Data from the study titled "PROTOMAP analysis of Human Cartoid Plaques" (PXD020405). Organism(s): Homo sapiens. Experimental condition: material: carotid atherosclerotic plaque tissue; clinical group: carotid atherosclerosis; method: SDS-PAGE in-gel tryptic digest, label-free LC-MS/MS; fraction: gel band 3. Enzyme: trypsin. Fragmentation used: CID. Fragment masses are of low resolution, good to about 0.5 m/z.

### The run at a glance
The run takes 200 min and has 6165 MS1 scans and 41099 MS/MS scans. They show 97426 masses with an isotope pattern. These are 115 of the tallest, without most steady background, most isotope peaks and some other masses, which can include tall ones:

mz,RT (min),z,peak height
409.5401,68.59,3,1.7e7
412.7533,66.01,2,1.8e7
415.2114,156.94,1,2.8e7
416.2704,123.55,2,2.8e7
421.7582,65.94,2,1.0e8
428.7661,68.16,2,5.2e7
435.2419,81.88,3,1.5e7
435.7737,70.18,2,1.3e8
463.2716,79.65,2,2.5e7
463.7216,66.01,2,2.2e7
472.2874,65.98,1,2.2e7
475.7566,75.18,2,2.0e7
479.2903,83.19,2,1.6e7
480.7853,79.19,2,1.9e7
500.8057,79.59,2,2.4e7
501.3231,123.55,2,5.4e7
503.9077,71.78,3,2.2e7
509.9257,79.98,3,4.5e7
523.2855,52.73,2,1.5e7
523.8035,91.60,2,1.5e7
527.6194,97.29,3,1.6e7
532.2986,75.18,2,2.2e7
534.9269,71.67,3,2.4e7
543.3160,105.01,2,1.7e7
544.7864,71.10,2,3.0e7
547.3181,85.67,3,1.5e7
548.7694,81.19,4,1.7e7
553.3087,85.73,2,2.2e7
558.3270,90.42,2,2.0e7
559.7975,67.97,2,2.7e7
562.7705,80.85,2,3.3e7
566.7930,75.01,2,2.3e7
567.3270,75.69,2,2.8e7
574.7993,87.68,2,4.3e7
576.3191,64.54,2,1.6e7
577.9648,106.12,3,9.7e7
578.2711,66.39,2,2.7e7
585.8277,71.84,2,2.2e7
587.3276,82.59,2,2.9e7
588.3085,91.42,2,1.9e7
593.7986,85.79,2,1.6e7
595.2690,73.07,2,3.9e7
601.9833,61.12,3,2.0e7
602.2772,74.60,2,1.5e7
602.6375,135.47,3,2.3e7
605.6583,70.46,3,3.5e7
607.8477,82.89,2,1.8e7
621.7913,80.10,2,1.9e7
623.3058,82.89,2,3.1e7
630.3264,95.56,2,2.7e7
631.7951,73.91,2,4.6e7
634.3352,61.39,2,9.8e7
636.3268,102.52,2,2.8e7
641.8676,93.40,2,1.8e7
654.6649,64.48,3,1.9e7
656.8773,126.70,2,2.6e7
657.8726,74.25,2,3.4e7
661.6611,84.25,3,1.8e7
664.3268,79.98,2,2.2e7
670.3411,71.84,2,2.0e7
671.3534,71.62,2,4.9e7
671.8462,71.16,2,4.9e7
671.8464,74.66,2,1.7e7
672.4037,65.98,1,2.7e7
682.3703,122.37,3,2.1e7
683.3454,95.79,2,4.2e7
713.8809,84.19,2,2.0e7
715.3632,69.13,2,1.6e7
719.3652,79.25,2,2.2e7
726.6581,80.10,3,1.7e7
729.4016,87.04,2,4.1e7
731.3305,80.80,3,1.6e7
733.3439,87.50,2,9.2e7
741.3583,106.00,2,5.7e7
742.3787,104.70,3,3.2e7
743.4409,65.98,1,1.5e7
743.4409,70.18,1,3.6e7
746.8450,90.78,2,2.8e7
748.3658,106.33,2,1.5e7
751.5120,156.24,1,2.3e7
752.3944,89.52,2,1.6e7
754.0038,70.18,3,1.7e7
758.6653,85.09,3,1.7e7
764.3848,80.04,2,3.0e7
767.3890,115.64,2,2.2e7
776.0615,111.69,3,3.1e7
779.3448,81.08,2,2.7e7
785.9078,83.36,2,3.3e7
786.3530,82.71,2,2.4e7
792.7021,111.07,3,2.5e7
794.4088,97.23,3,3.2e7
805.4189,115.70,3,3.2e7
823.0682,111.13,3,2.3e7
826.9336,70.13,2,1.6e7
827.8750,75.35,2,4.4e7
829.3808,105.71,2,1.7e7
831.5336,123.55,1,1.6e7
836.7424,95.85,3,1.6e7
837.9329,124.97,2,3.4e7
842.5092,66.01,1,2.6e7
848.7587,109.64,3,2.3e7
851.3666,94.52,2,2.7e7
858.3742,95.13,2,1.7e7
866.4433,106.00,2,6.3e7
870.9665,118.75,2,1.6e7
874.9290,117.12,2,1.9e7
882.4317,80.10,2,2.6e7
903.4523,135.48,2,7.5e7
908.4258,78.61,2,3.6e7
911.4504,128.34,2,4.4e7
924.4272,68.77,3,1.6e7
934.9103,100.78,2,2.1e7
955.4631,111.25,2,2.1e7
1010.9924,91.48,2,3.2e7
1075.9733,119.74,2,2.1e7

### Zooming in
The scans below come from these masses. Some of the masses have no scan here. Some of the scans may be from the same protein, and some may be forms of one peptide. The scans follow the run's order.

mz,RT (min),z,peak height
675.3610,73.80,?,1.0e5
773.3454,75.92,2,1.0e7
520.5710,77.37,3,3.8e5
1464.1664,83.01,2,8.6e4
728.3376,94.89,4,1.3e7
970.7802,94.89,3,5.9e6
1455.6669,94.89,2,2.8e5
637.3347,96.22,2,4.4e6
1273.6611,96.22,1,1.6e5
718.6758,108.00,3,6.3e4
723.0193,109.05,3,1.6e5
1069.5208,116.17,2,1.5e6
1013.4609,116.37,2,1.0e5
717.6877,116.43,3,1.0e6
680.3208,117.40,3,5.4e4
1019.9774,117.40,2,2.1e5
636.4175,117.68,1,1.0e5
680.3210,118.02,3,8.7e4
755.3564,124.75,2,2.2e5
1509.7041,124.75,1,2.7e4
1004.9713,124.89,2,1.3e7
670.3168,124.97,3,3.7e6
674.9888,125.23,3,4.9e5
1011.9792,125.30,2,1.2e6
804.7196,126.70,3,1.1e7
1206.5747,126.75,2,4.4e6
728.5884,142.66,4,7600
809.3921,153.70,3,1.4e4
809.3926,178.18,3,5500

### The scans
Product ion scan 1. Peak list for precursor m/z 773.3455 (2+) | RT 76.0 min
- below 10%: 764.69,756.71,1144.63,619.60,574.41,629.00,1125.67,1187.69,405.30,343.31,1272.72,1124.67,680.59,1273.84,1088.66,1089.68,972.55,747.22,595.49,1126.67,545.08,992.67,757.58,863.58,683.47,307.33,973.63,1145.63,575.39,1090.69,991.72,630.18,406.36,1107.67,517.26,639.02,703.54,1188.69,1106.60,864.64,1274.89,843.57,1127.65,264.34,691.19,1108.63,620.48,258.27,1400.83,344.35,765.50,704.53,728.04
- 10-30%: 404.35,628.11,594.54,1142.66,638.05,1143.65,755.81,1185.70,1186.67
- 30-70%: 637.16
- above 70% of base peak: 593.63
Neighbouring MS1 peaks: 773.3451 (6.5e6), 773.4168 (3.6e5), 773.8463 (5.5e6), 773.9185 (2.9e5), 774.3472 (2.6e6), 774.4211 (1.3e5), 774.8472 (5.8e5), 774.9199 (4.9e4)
Peak identities: 307.33 [y2] | 404.35 [y3] | 574.41 [y5] | 863.58 [y7] | 1088.66 [y9] | 545.08 [y9++] | 1185.70 [y10] | 593.63 [y10++] | 1272.72 [y11] | 637.16 [y11++] | 680.59 [y12++] | 683.47 [b6] | 972.55 [b8] | 1142.66 [b10] | 628.11 [y11-H2O++] | 343.31 [b3-H2O] | 1124.67 [b10-H2O] | 1125.67 [b10-NH3] | 764.69 [precursor-H2O++] | 405.30 [y3 iso1] | 575.39 [y5 iso1] | 864.64 [y7 iso1] | 1126.67 [b10-NH3 iso1] | 1143.65 [b10 iso1] | 1186.67 [y10 iso1] | 1273.84 [y11 iso1]
Match: WSSPPQC(cam)EGLPC(cam)K
Chance of being right: 0.99

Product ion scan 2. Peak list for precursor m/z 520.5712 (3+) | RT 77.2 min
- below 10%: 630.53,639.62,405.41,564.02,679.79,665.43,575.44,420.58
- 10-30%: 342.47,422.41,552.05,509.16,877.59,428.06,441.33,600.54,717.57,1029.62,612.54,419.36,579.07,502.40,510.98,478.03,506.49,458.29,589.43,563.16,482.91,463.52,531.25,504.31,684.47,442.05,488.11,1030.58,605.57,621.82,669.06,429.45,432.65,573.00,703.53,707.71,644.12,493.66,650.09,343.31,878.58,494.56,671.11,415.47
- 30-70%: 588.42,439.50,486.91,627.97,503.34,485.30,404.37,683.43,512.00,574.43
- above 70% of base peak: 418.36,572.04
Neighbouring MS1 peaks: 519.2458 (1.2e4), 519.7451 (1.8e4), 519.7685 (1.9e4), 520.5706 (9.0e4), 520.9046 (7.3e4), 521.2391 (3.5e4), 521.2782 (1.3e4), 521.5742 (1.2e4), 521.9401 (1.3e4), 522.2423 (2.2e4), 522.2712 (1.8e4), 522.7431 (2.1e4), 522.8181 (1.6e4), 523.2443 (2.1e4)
Against scan 1, this peptide measures about 14.02 Da heavier. Shared peaks include that scan's b6. Shifted by that mass, divided by the ion's charge: scan 1's y3 to 418.36, y5 to 588.42, y7 to 877.59, y9++ to 552.05, y10++ to 600.54.
Peak identities: 418.36 [y3] | 531.25 [y4] | 588.42 [y5] | 717.57 [y6] | 877.59 [y7] | 439.50 [y7++] | 503.34 [y8++] | 552.05 [y9++] | 600.54 [y10++] | 644.12 [y11++] | 458.29 [b4] | 683.43 [b6] | 342.47 [b6++] | 422.41 [b7++] | 486.91 [b8++] | 1029.62 [b9] | 572.04 [b10++] | 707.71 [b12++] | 419.36 [y3 iso1] | 589.43 [y5 iso1] | 684.47 [b6 iso1] | 878.58 [y7 iso1] | 1030.58 [b9 iso1]
Match: WSSPPQC(cam)EGLPC(pam)K
Chance of being right: 0.70

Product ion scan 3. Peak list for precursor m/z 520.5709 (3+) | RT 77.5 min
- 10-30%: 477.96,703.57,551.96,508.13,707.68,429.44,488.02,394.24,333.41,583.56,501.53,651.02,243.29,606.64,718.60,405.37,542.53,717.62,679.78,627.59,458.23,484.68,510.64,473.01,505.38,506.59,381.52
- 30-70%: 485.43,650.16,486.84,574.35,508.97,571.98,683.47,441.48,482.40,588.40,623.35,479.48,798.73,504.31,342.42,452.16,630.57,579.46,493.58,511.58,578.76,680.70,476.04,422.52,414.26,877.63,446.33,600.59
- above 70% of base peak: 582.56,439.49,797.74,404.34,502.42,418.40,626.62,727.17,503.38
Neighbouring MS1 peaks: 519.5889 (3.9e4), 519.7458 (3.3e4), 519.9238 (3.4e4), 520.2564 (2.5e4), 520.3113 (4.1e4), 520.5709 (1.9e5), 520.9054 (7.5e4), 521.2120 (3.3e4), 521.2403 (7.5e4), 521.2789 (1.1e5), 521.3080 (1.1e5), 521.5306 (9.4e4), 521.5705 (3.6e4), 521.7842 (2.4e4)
Peak identities: 418.40 [y3] | 588.40 [y5] | 717.62 [y6] | 877.63 [y7] | 439.49 [y7++] | 551.96 [y9++] | 600.59 [y10++] | 458.23 [b4] | 683.47 [b6] | 342.42 [b6++] | 422.52 [b7++] | 486.84 [b8++] | 571.98 [b10++] | 707.68 [b12++] | 477.96 [b8-H2O++] | 333.41 [b6-H2O++ or a3]
Match: WSSPPQC(cam)EGLPC(pam)K
Chance of being right: 0.40

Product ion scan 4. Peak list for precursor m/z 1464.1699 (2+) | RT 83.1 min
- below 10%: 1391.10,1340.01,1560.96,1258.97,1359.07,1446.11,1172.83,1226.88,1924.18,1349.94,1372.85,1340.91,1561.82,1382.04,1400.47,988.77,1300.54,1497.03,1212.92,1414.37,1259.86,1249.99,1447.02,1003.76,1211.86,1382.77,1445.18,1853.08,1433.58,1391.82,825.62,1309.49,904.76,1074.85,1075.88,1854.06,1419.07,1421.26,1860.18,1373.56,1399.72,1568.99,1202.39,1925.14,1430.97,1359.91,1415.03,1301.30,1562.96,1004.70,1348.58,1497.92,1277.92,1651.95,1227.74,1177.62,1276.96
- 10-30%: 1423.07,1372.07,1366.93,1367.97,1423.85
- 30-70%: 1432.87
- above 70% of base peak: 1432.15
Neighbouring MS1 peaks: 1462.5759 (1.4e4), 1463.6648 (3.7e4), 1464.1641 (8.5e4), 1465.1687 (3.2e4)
Peak identities: 825.62 [y7] | 988.77 [y8] | 1366.93 [y11] | 1568.99 [y13] | 1853.08 [y15] | 1924.18 [y16] | 1202.39 [y21++] | 1372.07 [y24++] | 904.76 [b9] | 1003.76 [b10] | 1074.85 [b11] | 1211.86 [b12] | 1359.07 [b13] | 1446.11 [b14] | 1560.96 [b15] | 1391.10 [b25++] | 1349.94 [y11-NH3] | 1258.97 [y22++ or b23++] | 1004.70 [b10 iso1] | 1359.91 [b13 iso1] | 1367.97 [y11 iso1] | 1447.02 [b14 iso1] | 1561.82 [b15 iso1] | 1854.06 [y15 iso1] | 1925.14 [y16 iso1]
Match: SPPEISHGVVAHM(ox)SDSYQYGEEVTYK as its M+1 isotope
Chance of being right: 0.95

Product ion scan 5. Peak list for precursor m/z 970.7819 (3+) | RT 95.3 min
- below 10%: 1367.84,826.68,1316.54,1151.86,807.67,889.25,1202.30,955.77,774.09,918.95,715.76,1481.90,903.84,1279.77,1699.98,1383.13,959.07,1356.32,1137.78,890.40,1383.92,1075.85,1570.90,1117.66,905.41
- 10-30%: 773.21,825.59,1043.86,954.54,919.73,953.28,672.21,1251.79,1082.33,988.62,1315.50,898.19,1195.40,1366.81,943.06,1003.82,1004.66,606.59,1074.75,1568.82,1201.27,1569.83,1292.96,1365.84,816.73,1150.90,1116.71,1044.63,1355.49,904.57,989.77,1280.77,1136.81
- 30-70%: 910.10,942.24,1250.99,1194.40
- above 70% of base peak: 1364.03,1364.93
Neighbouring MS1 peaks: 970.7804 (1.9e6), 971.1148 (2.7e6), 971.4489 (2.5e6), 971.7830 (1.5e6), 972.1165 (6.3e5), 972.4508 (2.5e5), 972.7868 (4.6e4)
Peak identities: 825.59 [y7] | 988.62 [y8] | 1116.71 [y9] | 1279.77 [y10] | 1366.81 [y11] | 1481.90 [y12] | 1568.82 [y13] | 1699.98 [y14] | 918.95 [y15++] | 954.54 [y16++] | 1082.33 [y19++] | 1150.90 [y20++] | 1194.40 [y21++] | 1315.50 [y23++] | 1364.03 [y24++] | 942.24 [y25+++] | 904.57 [b9] | 1074.75 [b11] | 606.59 [b12++] | 672.21 [b13++] | 773.21 [b15++] | 816.73 [b16++] | 898.19 [b17++] | 1043.86 [b19++] | 1136.81 [b21++] | 1201.27 [b22++] | 889.25 [b17-H2O++] | 953.28 [b18-H2O++] | 1003.82 [b10 or y17++] | 1250.99 [y22++ or b23++] | 826.68 [y7 iso1] | 905.41 [b9 iso1] | 989.77 [y8 iso1] | 1075.85 [b11 iso1] | 1117.66 [y9 iso1] | 1367.84 [y11 iso1] | 1569.83 [y13 iso1]
Match: SPPEISHGVVAHMSDSYQYGEEVTYK
Chance of being right: 0.99

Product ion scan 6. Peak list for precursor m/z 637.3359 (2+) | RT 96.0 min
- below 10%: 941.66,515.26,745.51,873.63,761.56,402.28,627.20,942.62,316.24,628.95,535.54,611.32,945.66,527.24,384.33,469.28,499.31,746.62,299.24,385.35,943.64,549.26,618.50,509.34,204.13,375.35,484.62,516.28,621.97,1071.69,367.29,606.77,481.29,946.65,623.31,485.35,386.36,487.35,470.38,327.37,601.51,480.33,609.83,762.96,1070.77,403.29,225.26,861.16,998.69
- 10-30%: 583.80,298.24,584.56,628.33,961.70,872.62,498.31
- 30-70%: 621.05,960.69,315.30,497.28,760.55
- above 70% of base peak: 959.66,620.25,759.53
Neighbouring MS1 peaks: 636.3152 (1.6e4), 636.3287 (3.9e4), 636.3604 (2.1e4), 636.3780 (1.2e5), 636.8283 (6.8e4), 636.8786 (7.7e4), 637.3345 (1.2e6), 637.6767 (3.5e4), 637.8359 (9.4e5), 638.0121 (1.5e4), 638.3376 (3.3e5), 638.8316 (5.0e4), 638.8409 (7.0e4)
Peak identities: 375.35 [y3] | 549.26 [y4] | 759.53 [y6] | 872.62 [y7] | 959.66 [y8] | 315.30 [b2] | 402.28 [b3] | 515.26 [b4] | 941.66 [y8-H2O] | 298.24 [b2-NH3] | 384.33 [b3-H2O] | 497.28 [b4-H2O] | 628.33 [precursor-H2O++] | 403.29 [b3 iso1] | 516.28 [b4 iso1] | 760.55 [y6 iso1] | 873.63 [y7 iso1] | 960.69 [y8 iso1]
Match: WQSIPLC(pam)VEK
Chance of being right: 0.90

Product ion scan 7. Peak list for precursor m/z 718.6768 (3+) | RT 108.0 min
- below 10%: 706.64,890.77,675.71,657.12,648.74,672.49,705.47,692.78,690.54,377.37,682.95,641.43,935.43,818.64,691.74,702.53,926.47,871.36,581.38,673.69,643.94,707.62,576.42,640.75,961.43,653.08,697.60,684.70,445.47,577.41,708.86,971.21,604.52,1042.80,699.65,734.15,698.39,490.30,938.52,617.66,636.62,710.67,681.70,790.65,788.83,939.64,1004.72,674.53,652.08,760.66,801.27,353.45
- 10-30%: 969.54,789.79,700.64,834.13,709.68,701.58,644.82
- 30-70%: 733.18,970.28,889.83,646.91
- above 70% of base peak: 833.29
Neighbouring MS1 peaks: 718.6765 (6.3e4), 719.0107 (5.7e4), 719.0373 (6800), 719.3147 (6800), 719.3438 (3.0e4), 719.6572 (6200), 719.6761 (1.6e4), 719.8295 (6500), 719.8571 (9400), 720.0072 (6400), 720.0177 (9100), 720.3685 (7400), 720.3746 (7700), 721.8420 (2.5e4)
Peak identities: 705.47 [y6] | 818.64 [y7] | 733.18 [y13++] | 789.79 [y14++] | 833.29 [y15++] | 969.54 [y17++] | 646.91 [y17+++] | 377.37 [b3] | 490.30 [b4] | 690.54 [b6] | 675.71 [y12-H2O++] | 889.83 [y16++ or y8]
Match: TDC(cam)LSLPSFEN(deam)AIPM(ox)GEKK
Chance of being right: 0.65
Runners-up: TDC(cam)LSLPSFEN(deam)AIP(ox)MGEKK - 0.25
Positional isomers that this scan does not fully resolve.

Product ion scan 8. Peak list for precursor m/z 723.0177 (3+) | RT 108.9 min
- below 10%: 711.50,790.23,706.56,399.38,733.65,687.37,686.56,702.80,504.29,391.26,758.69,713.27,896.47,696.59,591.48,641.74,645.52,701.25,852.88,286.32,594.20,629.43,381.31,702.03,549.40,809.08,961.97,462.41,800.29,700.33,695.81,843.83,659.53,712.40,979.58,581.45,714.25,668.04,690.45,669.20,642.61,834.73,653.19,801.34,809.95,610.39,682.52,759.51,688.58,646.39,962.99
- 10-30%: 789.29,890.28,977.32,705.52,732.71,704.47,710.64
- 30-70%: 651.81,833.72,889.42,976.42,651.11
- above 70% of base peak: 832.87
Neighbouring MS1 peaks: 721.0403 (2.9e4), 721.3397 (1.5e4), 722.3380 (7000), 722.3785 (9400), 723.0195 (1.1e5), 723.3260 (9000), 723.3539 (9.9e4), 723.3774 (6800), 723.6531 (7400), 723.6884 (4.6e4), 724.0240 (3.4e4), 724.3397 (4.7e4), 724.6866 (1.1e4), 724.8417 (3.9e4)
Peak identities: 705.52 [y6] | 732.71 [y13++] | 789.29 [y14++] | 832.87 [y15++] | 976.42 [y17++] | 651.11 [y17+++] | 391.26 [b3] | 504.29 [b4] | 704.47 [b6] | 889.42 [y16++ or y8] | 706.56 [y6 iso1]
Match: TDC(pam)LSLPSFENAIPM(ox)GEKK
Chance of being right: 0.20
Runners-up: TDC(pam)LSLPSFENAIP(ox)MGEKK - 0.15
Positional isomers that this scan does not fully resolve.

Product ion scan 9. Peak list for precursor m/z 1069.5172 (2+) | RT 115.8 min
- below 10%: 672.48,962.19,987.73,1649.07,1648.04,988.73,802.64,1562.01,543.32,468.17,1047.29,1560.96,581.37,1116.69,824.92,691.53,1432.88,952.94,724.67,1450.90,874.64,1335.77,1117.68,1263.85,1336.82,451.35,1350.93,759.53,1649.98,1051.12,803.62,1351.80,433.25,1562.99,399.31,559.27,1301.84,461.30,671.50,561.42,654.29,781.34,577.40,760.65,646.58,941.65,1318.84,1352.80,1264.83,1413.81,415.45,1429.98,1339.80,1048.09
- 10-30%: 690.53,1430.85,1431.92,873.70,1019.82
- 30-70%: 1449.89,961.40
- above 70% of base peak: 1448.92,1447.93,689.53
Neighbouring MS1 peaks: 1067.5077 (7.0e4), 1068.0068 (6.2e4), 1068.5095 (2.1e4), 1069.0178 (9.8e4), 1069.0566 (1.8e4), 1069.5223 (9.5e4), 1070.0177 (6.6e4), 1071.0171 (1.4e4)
Peak identities: 689.53 [y6] | 802.64 [y7] | 873.70 [y8] | 1448.92 [y13] | 1562.01 [y14] | 961.40 [y17++] | 577.40 [b5] | 690.53 [b6] | 874.64 [b8] | 1336.82 [b12] | 671.50 [y6-H2O] | 1430.85 [y13-H2O] | 672.48 [b6-H2O] | 1318.84 [b12-H2O] | 759.53 [a7] | 691.53 [b6 iso1] | 803.62 [y7 iso1] | 1562.99 [y14 iso1]
Match: TDC(cam)LSLPSFEN(deam)AIPMGEKK
Chance of being right: 0.90

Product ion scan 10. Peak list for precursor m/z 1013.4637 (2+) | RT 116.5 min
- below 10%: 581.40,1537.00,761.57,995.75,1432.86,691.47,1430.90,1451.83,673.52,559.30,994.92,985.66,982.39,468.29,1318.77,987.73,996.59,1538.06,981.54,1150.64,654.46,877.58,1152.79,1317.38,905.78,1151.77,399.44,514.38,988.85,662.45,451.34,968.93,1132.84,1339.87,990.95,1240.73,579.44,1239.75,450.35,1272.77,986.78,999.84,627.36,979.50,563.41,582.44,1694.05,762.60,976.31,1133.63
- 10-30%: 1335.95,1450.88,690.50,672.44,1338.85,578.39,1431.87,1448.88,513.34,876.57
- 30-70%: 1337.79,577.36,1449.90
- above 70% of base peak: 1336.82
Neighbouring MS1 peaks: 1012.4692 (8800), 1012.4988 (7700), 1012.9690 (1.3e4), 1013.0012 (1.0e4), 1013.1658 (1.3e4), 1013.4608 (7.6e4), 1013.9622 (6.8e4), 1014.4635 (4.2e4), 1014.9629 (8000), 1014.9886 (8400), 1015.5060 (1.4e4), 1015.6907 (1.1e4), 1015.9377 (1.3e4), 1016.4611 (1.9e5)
Peak identities: no assignments
Match: no peptide assigned

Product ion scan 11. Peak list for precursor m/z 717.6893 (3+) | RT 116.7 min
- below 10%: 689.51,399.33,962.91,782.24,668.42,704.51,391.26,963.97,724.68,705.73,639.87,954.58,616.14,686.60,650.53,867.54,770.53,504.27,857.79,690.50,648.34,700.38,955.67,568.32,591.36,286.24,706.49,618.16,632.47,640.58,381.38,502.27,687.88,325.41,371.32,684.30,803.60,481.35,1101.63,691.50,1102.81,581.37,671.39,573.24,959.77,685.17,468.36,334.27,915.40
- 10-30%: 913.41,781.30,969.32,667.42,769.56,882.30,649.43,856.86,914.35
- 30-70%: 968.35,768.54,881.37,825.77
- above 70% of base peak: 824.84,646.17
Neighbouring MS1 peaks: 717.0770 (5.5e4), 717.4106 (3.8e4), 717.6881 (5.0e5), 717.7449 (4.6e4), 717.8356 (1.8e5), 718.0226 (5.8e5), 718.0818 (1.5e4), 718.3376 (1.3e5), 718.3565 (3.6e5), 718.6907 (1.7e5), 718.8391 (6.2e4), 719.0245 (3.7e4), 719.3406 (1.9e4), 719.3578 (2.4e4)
Peak identities: 689.51 [y6] | 632.47 [y11++] | 724.68 [y13++] | 781.30 [y14++] | 824.84 [y15++] | 881.37 [y16++] | 968.35 [y17++] | 391.26 [b3] | 504.27 [b4] | 591.36 [b5] | 704.51 [b6] | 690.50 [y6 iso1]
Match: TDC(pam)LSLPSFENAIPMGEKK
Chance of being right: 0.40

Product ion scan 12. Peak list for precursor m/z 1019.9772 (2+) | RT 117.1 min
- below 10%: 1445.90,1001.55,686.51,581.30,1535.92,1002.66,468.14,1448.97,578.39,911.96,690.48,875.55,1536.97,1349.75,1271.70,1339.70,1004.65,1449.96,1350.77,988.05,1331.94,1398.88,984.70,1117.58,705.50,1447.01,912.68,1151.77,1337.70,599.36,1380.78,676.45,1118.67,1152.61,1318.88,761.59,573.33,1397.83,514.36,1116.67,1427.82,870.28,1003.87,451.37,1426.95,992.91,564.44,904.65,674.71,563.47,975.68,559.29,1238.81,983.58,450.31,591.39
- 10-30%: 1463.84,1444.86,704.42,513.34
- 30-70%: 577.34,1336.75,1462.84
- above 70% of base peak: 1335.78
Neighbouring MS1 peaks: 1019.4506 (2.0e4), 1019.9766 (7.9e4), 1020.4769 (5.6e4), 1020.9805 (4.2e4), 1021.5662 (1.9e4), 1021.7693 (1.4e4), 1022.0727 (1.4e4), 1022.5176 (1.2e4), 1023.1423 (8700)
Peak identities: no assignments
Match: unidentified

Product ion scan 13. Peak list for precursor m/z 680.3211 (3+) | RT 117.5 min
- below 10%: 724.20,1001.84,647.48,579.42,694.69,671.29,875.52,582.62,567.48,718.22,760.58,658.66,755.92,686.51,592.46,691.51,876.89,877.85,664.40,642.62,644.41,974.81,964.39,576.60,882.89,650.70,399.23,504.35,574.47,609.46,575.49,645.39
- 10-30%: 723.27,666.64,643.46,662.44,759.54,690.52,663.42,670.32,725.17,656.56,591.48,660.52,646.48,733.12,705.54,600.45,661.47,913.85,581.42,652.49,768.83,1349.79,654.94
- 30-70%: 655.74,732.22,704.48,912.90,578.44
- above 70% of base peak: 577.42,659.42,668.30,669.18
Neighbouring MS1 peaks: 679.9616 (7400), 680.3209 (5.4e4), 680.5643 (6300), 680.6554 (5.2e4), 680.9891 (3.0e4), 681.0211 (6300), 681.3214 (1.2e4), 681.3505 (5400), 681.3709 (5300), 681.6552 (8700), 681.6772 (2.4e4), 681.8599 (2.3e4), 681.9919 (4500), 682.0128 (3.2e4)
Peak identities: no assignments
Match: unknown

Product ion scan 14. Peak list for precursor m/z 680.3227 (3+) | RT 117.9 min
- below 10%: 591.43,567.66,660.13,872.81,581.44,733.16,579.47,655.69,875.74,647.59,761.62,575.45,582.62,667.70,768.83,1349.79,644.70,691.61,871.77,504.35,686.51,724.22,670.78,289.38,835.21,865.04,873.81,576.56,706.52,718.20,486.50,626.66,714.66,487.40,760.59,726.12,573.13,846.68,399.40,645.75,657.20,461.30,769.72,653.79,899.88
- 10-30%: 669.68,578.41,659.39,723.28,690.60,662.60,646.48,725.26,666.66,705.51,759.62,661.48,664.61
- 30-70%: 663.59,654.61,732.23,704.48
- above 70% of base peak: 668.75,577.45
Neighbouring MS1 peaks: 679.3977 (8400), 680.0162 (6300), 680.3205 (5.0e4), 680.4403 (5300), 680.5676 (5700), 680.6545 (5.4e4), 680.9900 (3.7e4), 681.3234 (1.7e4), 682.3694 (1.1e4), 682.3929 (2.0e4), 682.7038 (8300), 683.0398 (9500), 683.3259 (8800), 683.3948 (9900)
Peak identities: 577.45 [y5] | 289.38 [y5++] | 690.60 [y6] | 761.62 [y7] | 875.74 [y8] | 668.75 [y12++] | 725.26 [y13++] | 504.35 [b4] | 591.43 [b5] | 704.48 [b6] | 1349.79 [b12] | 732.23 [b13++] | 567.66 [y10-H2O++] | 659.39 [y12-H2O++] | 759.62 [y14-H2O++] | 686.51 [b6-H2O] | 666.66 [b12-H2O++] | 723.28 [b13-H2O++] | 578.41 [y5 iso1] | 691.61 [y6 iso1] | 705.51 [b6 iso1]
Match: TDC(pam)LSLPSFENAIPM(ox)GEK
Chance of being right: 0.25
Runners-up: TDC(pam)LSLPSFENAIP(ox)MGEK - 0.10
Positional isomers that this scan does not fully resolve.

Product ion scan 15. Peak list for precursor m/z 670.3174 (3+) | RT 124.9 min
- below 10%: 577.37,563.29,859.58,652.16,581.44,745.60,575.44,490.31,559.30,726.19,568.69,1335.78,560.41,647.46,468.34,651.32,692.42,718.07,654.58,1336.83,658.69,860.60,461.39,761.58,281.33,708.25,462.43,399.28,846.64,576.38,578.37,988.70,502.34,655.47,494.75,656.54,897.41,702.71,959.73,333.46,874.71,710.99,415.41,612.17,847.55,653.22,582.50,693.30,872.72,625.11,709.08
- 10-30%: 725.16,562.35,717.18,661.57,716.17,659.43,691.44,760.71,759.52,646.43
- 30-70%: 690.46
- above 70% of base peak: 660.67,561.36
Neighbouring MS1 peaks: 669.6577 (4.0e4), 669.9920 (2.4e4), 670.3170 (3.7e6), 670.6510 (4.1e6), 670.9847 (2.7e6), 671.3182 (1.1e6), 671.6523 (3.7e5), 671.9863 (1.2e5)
Peak identities: 561.36 [y5] | 281.33 [y5++] | 745.60 [y7] | 859.58 [y8] | 988.70 [y9] | 568.69 [y10++] | 660.67 [y12++] | 717.18 [y13++] | 760.71 [y14++] | 490.31 [b4] | 577.37 [b5] | 690.46 [b6] | 1335.78 [b12] | 725.16 [b13++] | 502.34 [b9-H2O++] | 659.43 [b12-H2O++] | 716.17 [b13-H2O++] | 759.52 [a7] | 562.35 [y5 iso1] | 578.37 [b5 iso1] | 691.44 [b6 iso1] | 860.60 [y8 iso1] | 1336.83 [b12 iso1]
Match: TDC(cam)LSLPSFENAIPMGEK
Chance of being right: 0.99

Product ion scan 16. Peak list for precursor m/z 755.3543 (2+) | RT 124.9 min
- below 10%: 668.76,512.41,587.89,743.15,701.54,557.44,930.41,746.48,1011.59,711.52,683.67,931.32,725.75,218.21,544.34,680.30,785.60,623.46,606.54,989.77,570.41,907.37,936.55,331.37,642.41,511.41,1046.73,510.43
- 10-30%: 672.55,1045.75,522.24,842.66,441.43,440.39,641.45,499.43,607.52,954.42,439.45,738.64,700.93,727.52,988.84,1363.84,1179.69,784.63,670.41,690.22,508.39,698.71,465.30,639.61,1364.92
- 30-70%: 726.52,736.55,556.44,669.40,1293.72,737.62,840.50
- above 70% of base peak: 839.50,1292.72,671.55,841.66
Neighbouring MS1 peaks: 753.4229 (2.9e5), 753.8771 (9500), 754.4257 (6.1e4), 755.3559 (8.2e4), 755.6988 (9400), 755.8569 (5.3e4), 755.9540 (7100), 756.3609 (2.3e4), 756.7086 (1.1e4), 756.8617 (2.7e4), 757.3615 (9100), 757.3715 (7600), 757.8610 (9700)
Peak identities: 218.21 [y2] | 331.37 [y3] | 499.43 [y5] | 556.44 [y6] | 671.55 [y7] | 784.63 [y8] | 841.66 [y9] | 988.84 [y10] | 1045.75 [y11] | 587.89 [y12++] | 465.30 [b3] | 522.24 [b4] | 669.40 [b5] | 726.52 [b6] | 839.50 [b7] | 954.42 [b8] | 1011.59 [b9] | 1179.69 [b11] | 1292.72 [b12] | 1363.84 [b13] | 936.55 [b8-H2O] | 641.45 [a5] | 746.48 [precursor-H2O++] | 557.44 [y6 iso1] | 670.41 [b5 iso1] | 672.55 [y7 iso1] | 727.52 [b6 iso1] | 785.60 [y8 iso1] | 840.50 [b7 iso1] | 842.66 [y9 iso1] | 989.77 [y10 iso1] | 1046.73 [y11 iso1] | 1293.72 [b12 iso1] | 1364.92 [b13 iso1]
Match: (fo)-C(cam)FEGFGIDGPAIAK
Chance of being right: 0.90

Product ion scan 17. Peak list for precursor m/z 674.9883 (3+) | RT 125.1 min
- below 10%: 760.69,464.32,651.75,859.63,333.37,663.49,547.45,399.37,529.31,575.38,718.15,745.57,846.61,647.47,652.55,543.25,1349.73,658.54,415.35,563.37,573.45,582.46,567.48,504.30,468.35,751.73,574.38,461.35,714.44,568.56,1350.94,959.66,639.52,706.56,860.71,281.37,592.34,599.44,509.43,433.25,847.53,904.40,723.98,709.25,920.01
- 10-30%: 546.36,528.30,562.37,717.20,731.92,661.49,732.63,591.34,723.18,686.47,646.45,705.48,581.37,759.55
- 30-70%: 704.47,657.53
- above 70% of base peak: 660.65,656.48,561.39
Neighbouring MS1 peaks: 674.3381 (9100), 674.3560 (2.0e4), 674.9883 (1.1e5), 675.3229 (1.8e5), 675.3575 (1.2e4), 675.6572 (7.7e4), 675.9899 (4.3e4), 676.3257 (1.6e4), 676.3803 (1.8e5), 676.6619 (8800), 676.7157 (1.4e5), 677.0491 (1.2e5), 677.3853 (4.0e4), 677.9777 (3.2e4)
Against scan 15, this peptide measures about 14.01 Da heavier. Recurring here: that scan's y5, y5++, y7, y8, y12++ and y13++. Moved by the same mass, divided by the ion's charge: that scan's b4 to 504.30, b5 to 591.34, b6 to 704.47, b12 to 1349.73, b13++ to 731.92.
Peak identities: 333.37 [y3] | 464.32 [y4] | 561.39 [y5] | 281.37 [y5++] | 745.57 [y7] | 859.63 [y8] | 660.65 [y12++] | 717.20 [y13++] | 504.30 [b4] | 591.34 [b5] | 704.47 [b6] | 1349.73 [b12] | 731.92 [b13++] | 656.48 [y6-H2O] | 686.47 [b6-H2O] | 509.43 [b9-H2O++] | 723.18 [b13-H2O++] | 562.37 [y5 iso1] | 592.34 [b5 iso1] | 657.53 [y6-H2O iso1] | 705.48 [b6 iso1] | 860.71 [y8 iso1]
Match: TDC(pam)LSLPSFENAIPMGEK
Chance of being right: 0.70

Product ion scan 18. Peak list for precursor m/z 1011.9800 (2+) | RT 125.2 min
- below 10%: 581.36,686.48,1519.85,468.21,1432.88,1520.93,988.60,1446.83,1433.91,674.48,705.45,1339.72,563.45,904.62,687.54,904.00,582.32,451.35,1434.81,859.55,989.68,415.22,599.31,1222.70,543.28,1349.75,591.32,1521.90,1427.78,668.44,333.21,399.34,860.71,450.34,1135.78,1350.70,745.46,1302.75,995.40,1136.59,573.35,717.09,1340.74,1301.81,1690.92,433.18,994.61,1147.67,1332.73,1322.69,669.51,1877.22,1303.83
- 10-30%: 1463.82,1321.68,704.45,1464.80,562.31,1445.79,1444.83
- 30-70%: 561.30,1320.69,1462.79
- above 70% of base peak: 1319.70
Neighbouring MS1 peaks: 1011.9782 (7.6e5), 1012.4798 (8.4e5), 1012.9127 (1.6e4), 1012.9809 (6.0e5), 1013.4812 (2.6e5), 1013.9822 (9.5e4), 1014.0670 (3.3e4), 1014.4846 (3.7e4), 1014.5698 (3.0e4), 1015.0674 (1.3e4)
Peak identities: no assignments
Match: no peptide assigned

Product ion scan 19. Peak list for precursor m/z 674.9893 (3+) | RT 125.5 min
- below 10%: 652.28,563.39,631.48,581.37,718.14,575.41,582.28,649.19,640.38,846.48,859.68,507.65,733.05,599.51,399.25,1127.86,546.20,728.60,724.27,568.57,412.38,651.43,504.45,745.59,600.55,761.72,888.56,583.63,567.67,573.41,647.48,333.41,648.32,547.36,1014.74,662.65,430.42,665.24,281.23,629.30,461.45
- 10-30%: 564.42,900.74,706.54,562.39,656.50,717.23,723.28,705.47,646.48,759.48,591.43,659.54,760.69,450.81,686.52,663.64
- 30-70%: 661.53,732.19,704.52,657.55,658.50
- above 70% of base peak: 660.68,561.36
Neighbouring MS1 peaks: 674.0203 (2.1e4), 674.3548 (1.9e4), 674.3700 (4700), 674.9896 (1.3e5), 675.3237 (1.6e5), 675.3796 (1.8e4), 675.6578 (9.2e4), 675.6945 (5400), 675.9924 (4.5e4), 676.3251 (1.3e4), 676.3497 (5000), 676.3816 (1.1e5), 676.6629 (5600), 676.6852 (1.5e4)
Peak identities: 333.41 [y3] | 561.36 [y5] | 745.59 [y7] | 859.68 [y8] | 430.42 [y8++] | 568.57 [y10++] | 660.68 [y12++] | 717.23 [y13++] | 504.45 [b4] | 591.43 [b5] | 704.52 [b6] | 888.56 [b8] | 732.19 [b13++] | 656.50 [y6-H2O] | 657.55 [y6-NH3] | 728.60 [y7-NH3] | 573.41 [b5-H2O] | 686.52 [b6-H2O] | 723.28 [b13-H2O++] | 562.39 [y5 iso1] | 705.47 [b6 iso1]
Match: TDC(pam)LSLPSFENAIPMGEK
Chance of being right: 0.35

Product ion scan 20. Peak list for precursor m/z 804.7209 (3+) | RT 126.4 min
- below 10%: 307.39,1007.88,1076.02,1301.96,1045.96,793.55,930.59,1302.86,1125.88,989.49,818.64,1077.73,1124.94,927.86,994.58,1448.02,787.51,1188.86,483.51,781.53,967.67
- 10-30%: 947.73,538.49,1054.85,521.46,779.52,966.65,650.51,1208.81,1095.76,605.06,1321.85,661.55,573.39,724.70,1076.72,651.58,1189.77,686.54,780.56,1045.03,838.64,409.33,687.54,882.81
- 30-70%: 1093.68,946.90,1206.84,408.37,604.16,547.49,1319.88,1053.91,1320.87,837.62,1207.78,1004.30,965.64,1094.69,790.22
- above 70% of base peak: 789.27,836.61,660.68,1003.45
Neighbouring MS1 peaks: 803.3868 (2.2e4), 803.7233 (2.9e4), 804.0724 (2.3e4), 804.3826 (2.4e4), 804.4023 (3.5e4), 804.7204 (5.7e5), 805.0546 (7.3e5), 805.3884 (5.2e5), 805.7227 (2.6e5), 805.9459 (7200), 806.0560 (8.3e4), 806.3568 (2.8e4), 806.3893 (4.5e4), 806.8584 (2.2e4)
Peak identities: 307.39 [y2] | 408.37 [y3] | 521.46 [y4] | 650.51 [y5] | 779.52 [y6] | 836.61 [y7] | 965.64 [y8] | 483.51 [y8++] | 927.86 [y15++] | 1007.88 [y16++] | 930.59 [b8] | 1448.02 [b12] | 724.70 [b12++] | 789.27 [b13++] | 946.90 [b16++] | 1003.45 [b17++] | 1053.91 [b18++] | 818.64 [y7-H2O] | 1124.94 [b19-H2O++] | 547.49 [y9++ or b9++] | 604.16 [y10++ or b10++] | 660.68 [y11++ or b11++] | 1076.72 [b9-NH3 or y9-NH3] | 1093.68 [y9 or b9] | 1189.77 [y10-NH3 or b10-NH3] | 1206.84 [y10 or b10] | 1319.88 [y11 or b11] | 409.33 [y3 iso1] | 780.56 [y6 iso1] | 837.62 [y7 iso1] | 966.65 [y8 iso1]
Match: VSVLC(cam)QENYLIQEGEEITC(cam)K
Chance of being right: 0.99

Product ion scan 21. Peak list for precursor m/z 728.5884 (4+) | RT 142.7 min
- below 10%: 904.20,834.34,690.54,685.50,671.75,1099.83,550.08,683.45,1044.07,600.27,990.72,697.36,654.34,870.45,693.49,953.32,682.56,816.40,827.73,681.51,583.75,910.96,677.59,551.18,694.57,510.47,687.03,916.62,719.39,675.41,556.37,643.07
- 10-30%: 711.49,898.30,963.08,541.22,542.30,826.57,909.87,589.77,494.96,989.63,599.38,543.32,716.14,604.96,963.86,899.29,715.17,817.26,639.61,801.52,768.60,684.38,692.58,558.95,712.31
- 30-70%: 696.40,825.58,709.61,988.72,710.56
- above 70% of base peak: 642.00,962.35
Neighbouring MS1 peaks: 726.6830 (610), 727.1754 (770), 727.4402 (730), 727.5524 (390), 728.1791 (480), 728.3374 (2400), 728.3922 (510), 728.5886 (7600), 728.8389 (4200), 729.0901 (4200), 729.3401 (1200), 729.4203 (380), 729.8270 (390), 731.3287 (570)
Peak identities: 510.47 [y4] | 825.58 [y7] | 988.72 [y8] | 494.96 [y8++] | 558.95 [y9++] | 671.75 [b13++] | 816.40 [b16++] | 898.30 [b17++] | 962.35 [b18++] | 642.00 [b18+++] | 696.40 [b19+++] | 834.34 [y22+++ or b23+++] | 826.57 [y7 iso1] | 989.63 [y8 iso1]
Match: SPPEISHGVVAHMSDSYQYGEEVTYK as its M+1 isotope
Chance of being right: 0.85

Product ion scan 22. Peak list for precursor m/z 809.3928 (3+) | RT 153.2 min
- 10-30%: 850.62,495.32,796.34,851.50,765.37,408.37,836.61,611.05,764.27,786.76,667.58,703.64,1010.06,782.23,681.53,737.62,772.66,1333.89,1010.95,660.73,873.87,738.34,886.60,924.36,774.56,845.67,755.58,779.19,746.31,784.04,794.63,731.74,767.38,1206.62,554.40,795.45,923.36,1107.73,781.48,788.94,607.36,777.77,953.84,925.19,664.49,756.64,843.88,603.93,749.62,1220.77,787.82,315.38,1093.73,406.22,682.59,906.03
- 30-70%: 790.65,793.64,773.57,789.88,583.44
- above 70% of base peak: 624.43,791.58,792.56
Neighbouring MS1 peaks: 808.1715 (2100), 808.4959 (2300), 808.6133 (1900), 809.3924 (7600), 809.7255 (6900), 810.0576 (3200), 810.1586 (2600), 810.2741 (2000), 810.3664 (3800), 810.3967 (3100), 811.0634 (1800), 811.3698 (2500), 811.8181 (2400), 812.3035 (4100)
Peak identities: 408.37 [y3] | 664.49 [y5] | 850.62 [y7] | 1107.73 [y9] | 554.40 [y9++] | 1220.77 [y10] | 611.05 [y10++] | 1333.89 [y11] | 667.58 [y11++] | 1093.73 [b9] | 1206.62 [b10] | 603.93 [b10++] | 660.73 [b11++] | 953.84 [b16++] | 1010.06 [b17++]
Match: VSVLC(cam)QENYLIQEGEE(me)ITC(cam)K
Chance of being right: 0.20
Runners-up: VSVLC(cam)QE(me)NYLIQEGEEITC(cam)K - 0.10; VSVLC(cam)QENYLIQEGE(me)EITC(cam)K - 0.05
Positional isomers that this scan does not fully resolve.

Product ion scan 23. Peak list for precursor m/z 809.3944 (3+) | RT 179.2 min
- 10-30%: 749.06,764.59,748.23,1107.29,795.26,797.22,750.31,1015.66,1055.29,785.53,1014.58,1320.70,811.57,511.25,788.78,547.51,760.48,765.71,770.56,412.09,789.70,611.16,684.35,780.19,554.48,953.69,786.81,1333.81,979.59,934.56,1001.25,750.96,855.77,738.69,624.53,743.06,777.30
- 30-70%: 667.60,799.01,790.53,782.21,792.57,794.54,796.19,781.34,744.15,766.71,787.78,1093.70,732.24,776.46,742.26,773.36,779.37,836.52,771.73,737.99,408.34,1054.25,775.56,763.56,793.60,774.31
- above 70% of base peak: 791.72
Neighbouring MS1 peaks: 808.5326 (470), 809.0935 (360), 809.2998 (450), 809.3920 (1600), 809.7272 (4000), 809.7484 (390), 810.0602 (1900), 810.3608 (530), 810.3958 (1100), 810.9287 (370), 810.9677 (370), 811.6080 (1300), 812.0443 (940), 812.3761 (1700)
Compared with scan 20, this peptide measures about 14.02 Da heavier. The peaks in common include scan 20's y3, y6 and y7. Shifted by that mass, divided by the ion's charge: that scan's b13++ to 796.19, b16++ to 953.69, y15++ to 934.56, y16++ to 1014.58.
Peak identities: 408.34 [y3] | 779.37 [y6] | 836.52 [y7] | 1093.70 [y9] | 547.51 [y9++] | 742.26 [y12++] | 799.01 [y13++] | 934.56 [y15++] | 1014.58 [y16++] | 611.16 [b10++] | 1333.81 [b11] | 667.60 [b11++] | 796.19 [b13++] | 953.69 [b16++] | 1001.25 [b17-H2O++] | 780.19 [y6 iso1]
Match: VSVLC(cam)QE(me)NYLIQEGEEITC(cam)K
Chance of being right: 0.50
Runners-up: VSVLC(cam)QENYLIQE(me)GEEITC(cam)K - 0.25; VSVLC(cam)QENYLIQEGE(me)EITC(cam)K - 0.05; VSVLC(cam)QENYLIQEGEE(me)ITC(cam)K - 0.05
Positional isomers that this scan does not fully resolve.

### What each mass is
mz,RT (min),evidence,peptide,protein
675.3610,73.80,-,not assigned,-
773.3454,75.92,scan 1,WSSPPQC(cam)EGLPC(cam)K,CFH
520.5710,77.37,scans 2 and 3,WSSPPQC(cam)EGLPC(pam)K (uncertain),"CFH, if the peptide is right"
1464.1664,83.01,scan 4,SPPEISHGVVAHM(ox)SDSYQYGEEVTYK as its M+1 isotope,CFH
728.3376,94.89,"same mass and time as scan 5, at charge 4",SPPEISHGVVAHMSDSYQYGEEVTYK,CFH
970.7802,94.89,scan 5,SPPEISHGVVAHMSDSYQYGEEVTYK,CFH
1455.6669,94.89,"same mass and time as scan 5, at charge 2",SPPEISHGVVAHMSDSYQYGEEVTYK,CFH
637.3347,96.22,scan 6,WQSIPLC(pam)VEK,CFH
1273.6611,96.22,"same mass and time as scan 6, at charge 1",WQSIPLC(pam)VEK,CFH
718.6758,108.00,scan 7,TDC(cam)LSLPSFEN(deam)AIPM(ox)GEKK (site uncertain),CFH
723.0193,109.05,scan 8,TDC(pam)LSLPSFENAIPM(ox)GEKK (only a guess),"CFH, if the peptide is right"
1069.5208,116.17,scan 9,TDC(cam)LSLPSFEN(deam)AIPMGEKK,CFH
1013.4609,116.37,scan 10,not assigned,-
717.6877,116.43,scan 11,TDC(pam)LSLPSFENAIPMGEKK (only a guess),"CFH, if the peptide is right"
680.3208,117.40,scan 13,not assigned,-
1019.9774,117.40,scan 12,not assigned,-
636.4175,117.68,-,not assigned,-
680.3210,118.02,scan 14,TDC(pam)LSLPSFENAIPM(ox)GEK (only a guess),"CFH, if the peptide is right"
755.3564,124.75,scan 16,(fo)-C(cam)FEGFGIDGPAIAK,CFH
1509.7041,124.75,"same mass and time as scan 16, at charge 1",(fo)-C(cam)FEGFGIDGPAIAK,CFH
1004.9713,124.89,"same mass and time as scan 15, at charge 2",TDC(cam)LSLPSFENAIPMGEK,CFH
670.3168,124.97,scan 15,TDC(cam)LSLPSFENAIPMGEK,CFH
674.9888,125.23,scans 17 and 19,TDC(pam)LSLPSFENAIPMGEK (uncertain),"CFH, if the peptide is right"
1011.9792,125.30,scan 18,not assigned,-
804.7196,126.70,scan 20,VSVLC(cam)QENYLIQEGEEITC(cam)K,CFH
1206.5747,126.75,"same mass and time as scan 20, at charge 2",VSVLC(cam)QENYLIQEGEEITC(cam)K,CFH
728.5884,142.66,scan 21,SPPEISHGVVAHMSDSYQYGEEVTYK as its M+1 isotope,CFH
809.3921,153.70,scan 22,VSVLC(cam)QENYLIQEGEE(me)ITC(cam)K (only a guess),"CFH, if the peptide is right"
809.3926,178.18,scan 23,VSVLC(cam)QE(me)NYLIQEGEEITC(cam)K (site uncertain),CFH

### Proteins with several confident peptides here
- Scans 1, 4, 5, 6, 7, 9, 15, 16, 20, 21 and 23: 7 peptides of Complement factor H (CFH, P08603). These scans cover residues 835-854, 858-867, 920-972 and 987-1005 of its 1231 residues. Scans 2, 3, 8, 11, 14, 17, 19 and 22 may belong here too.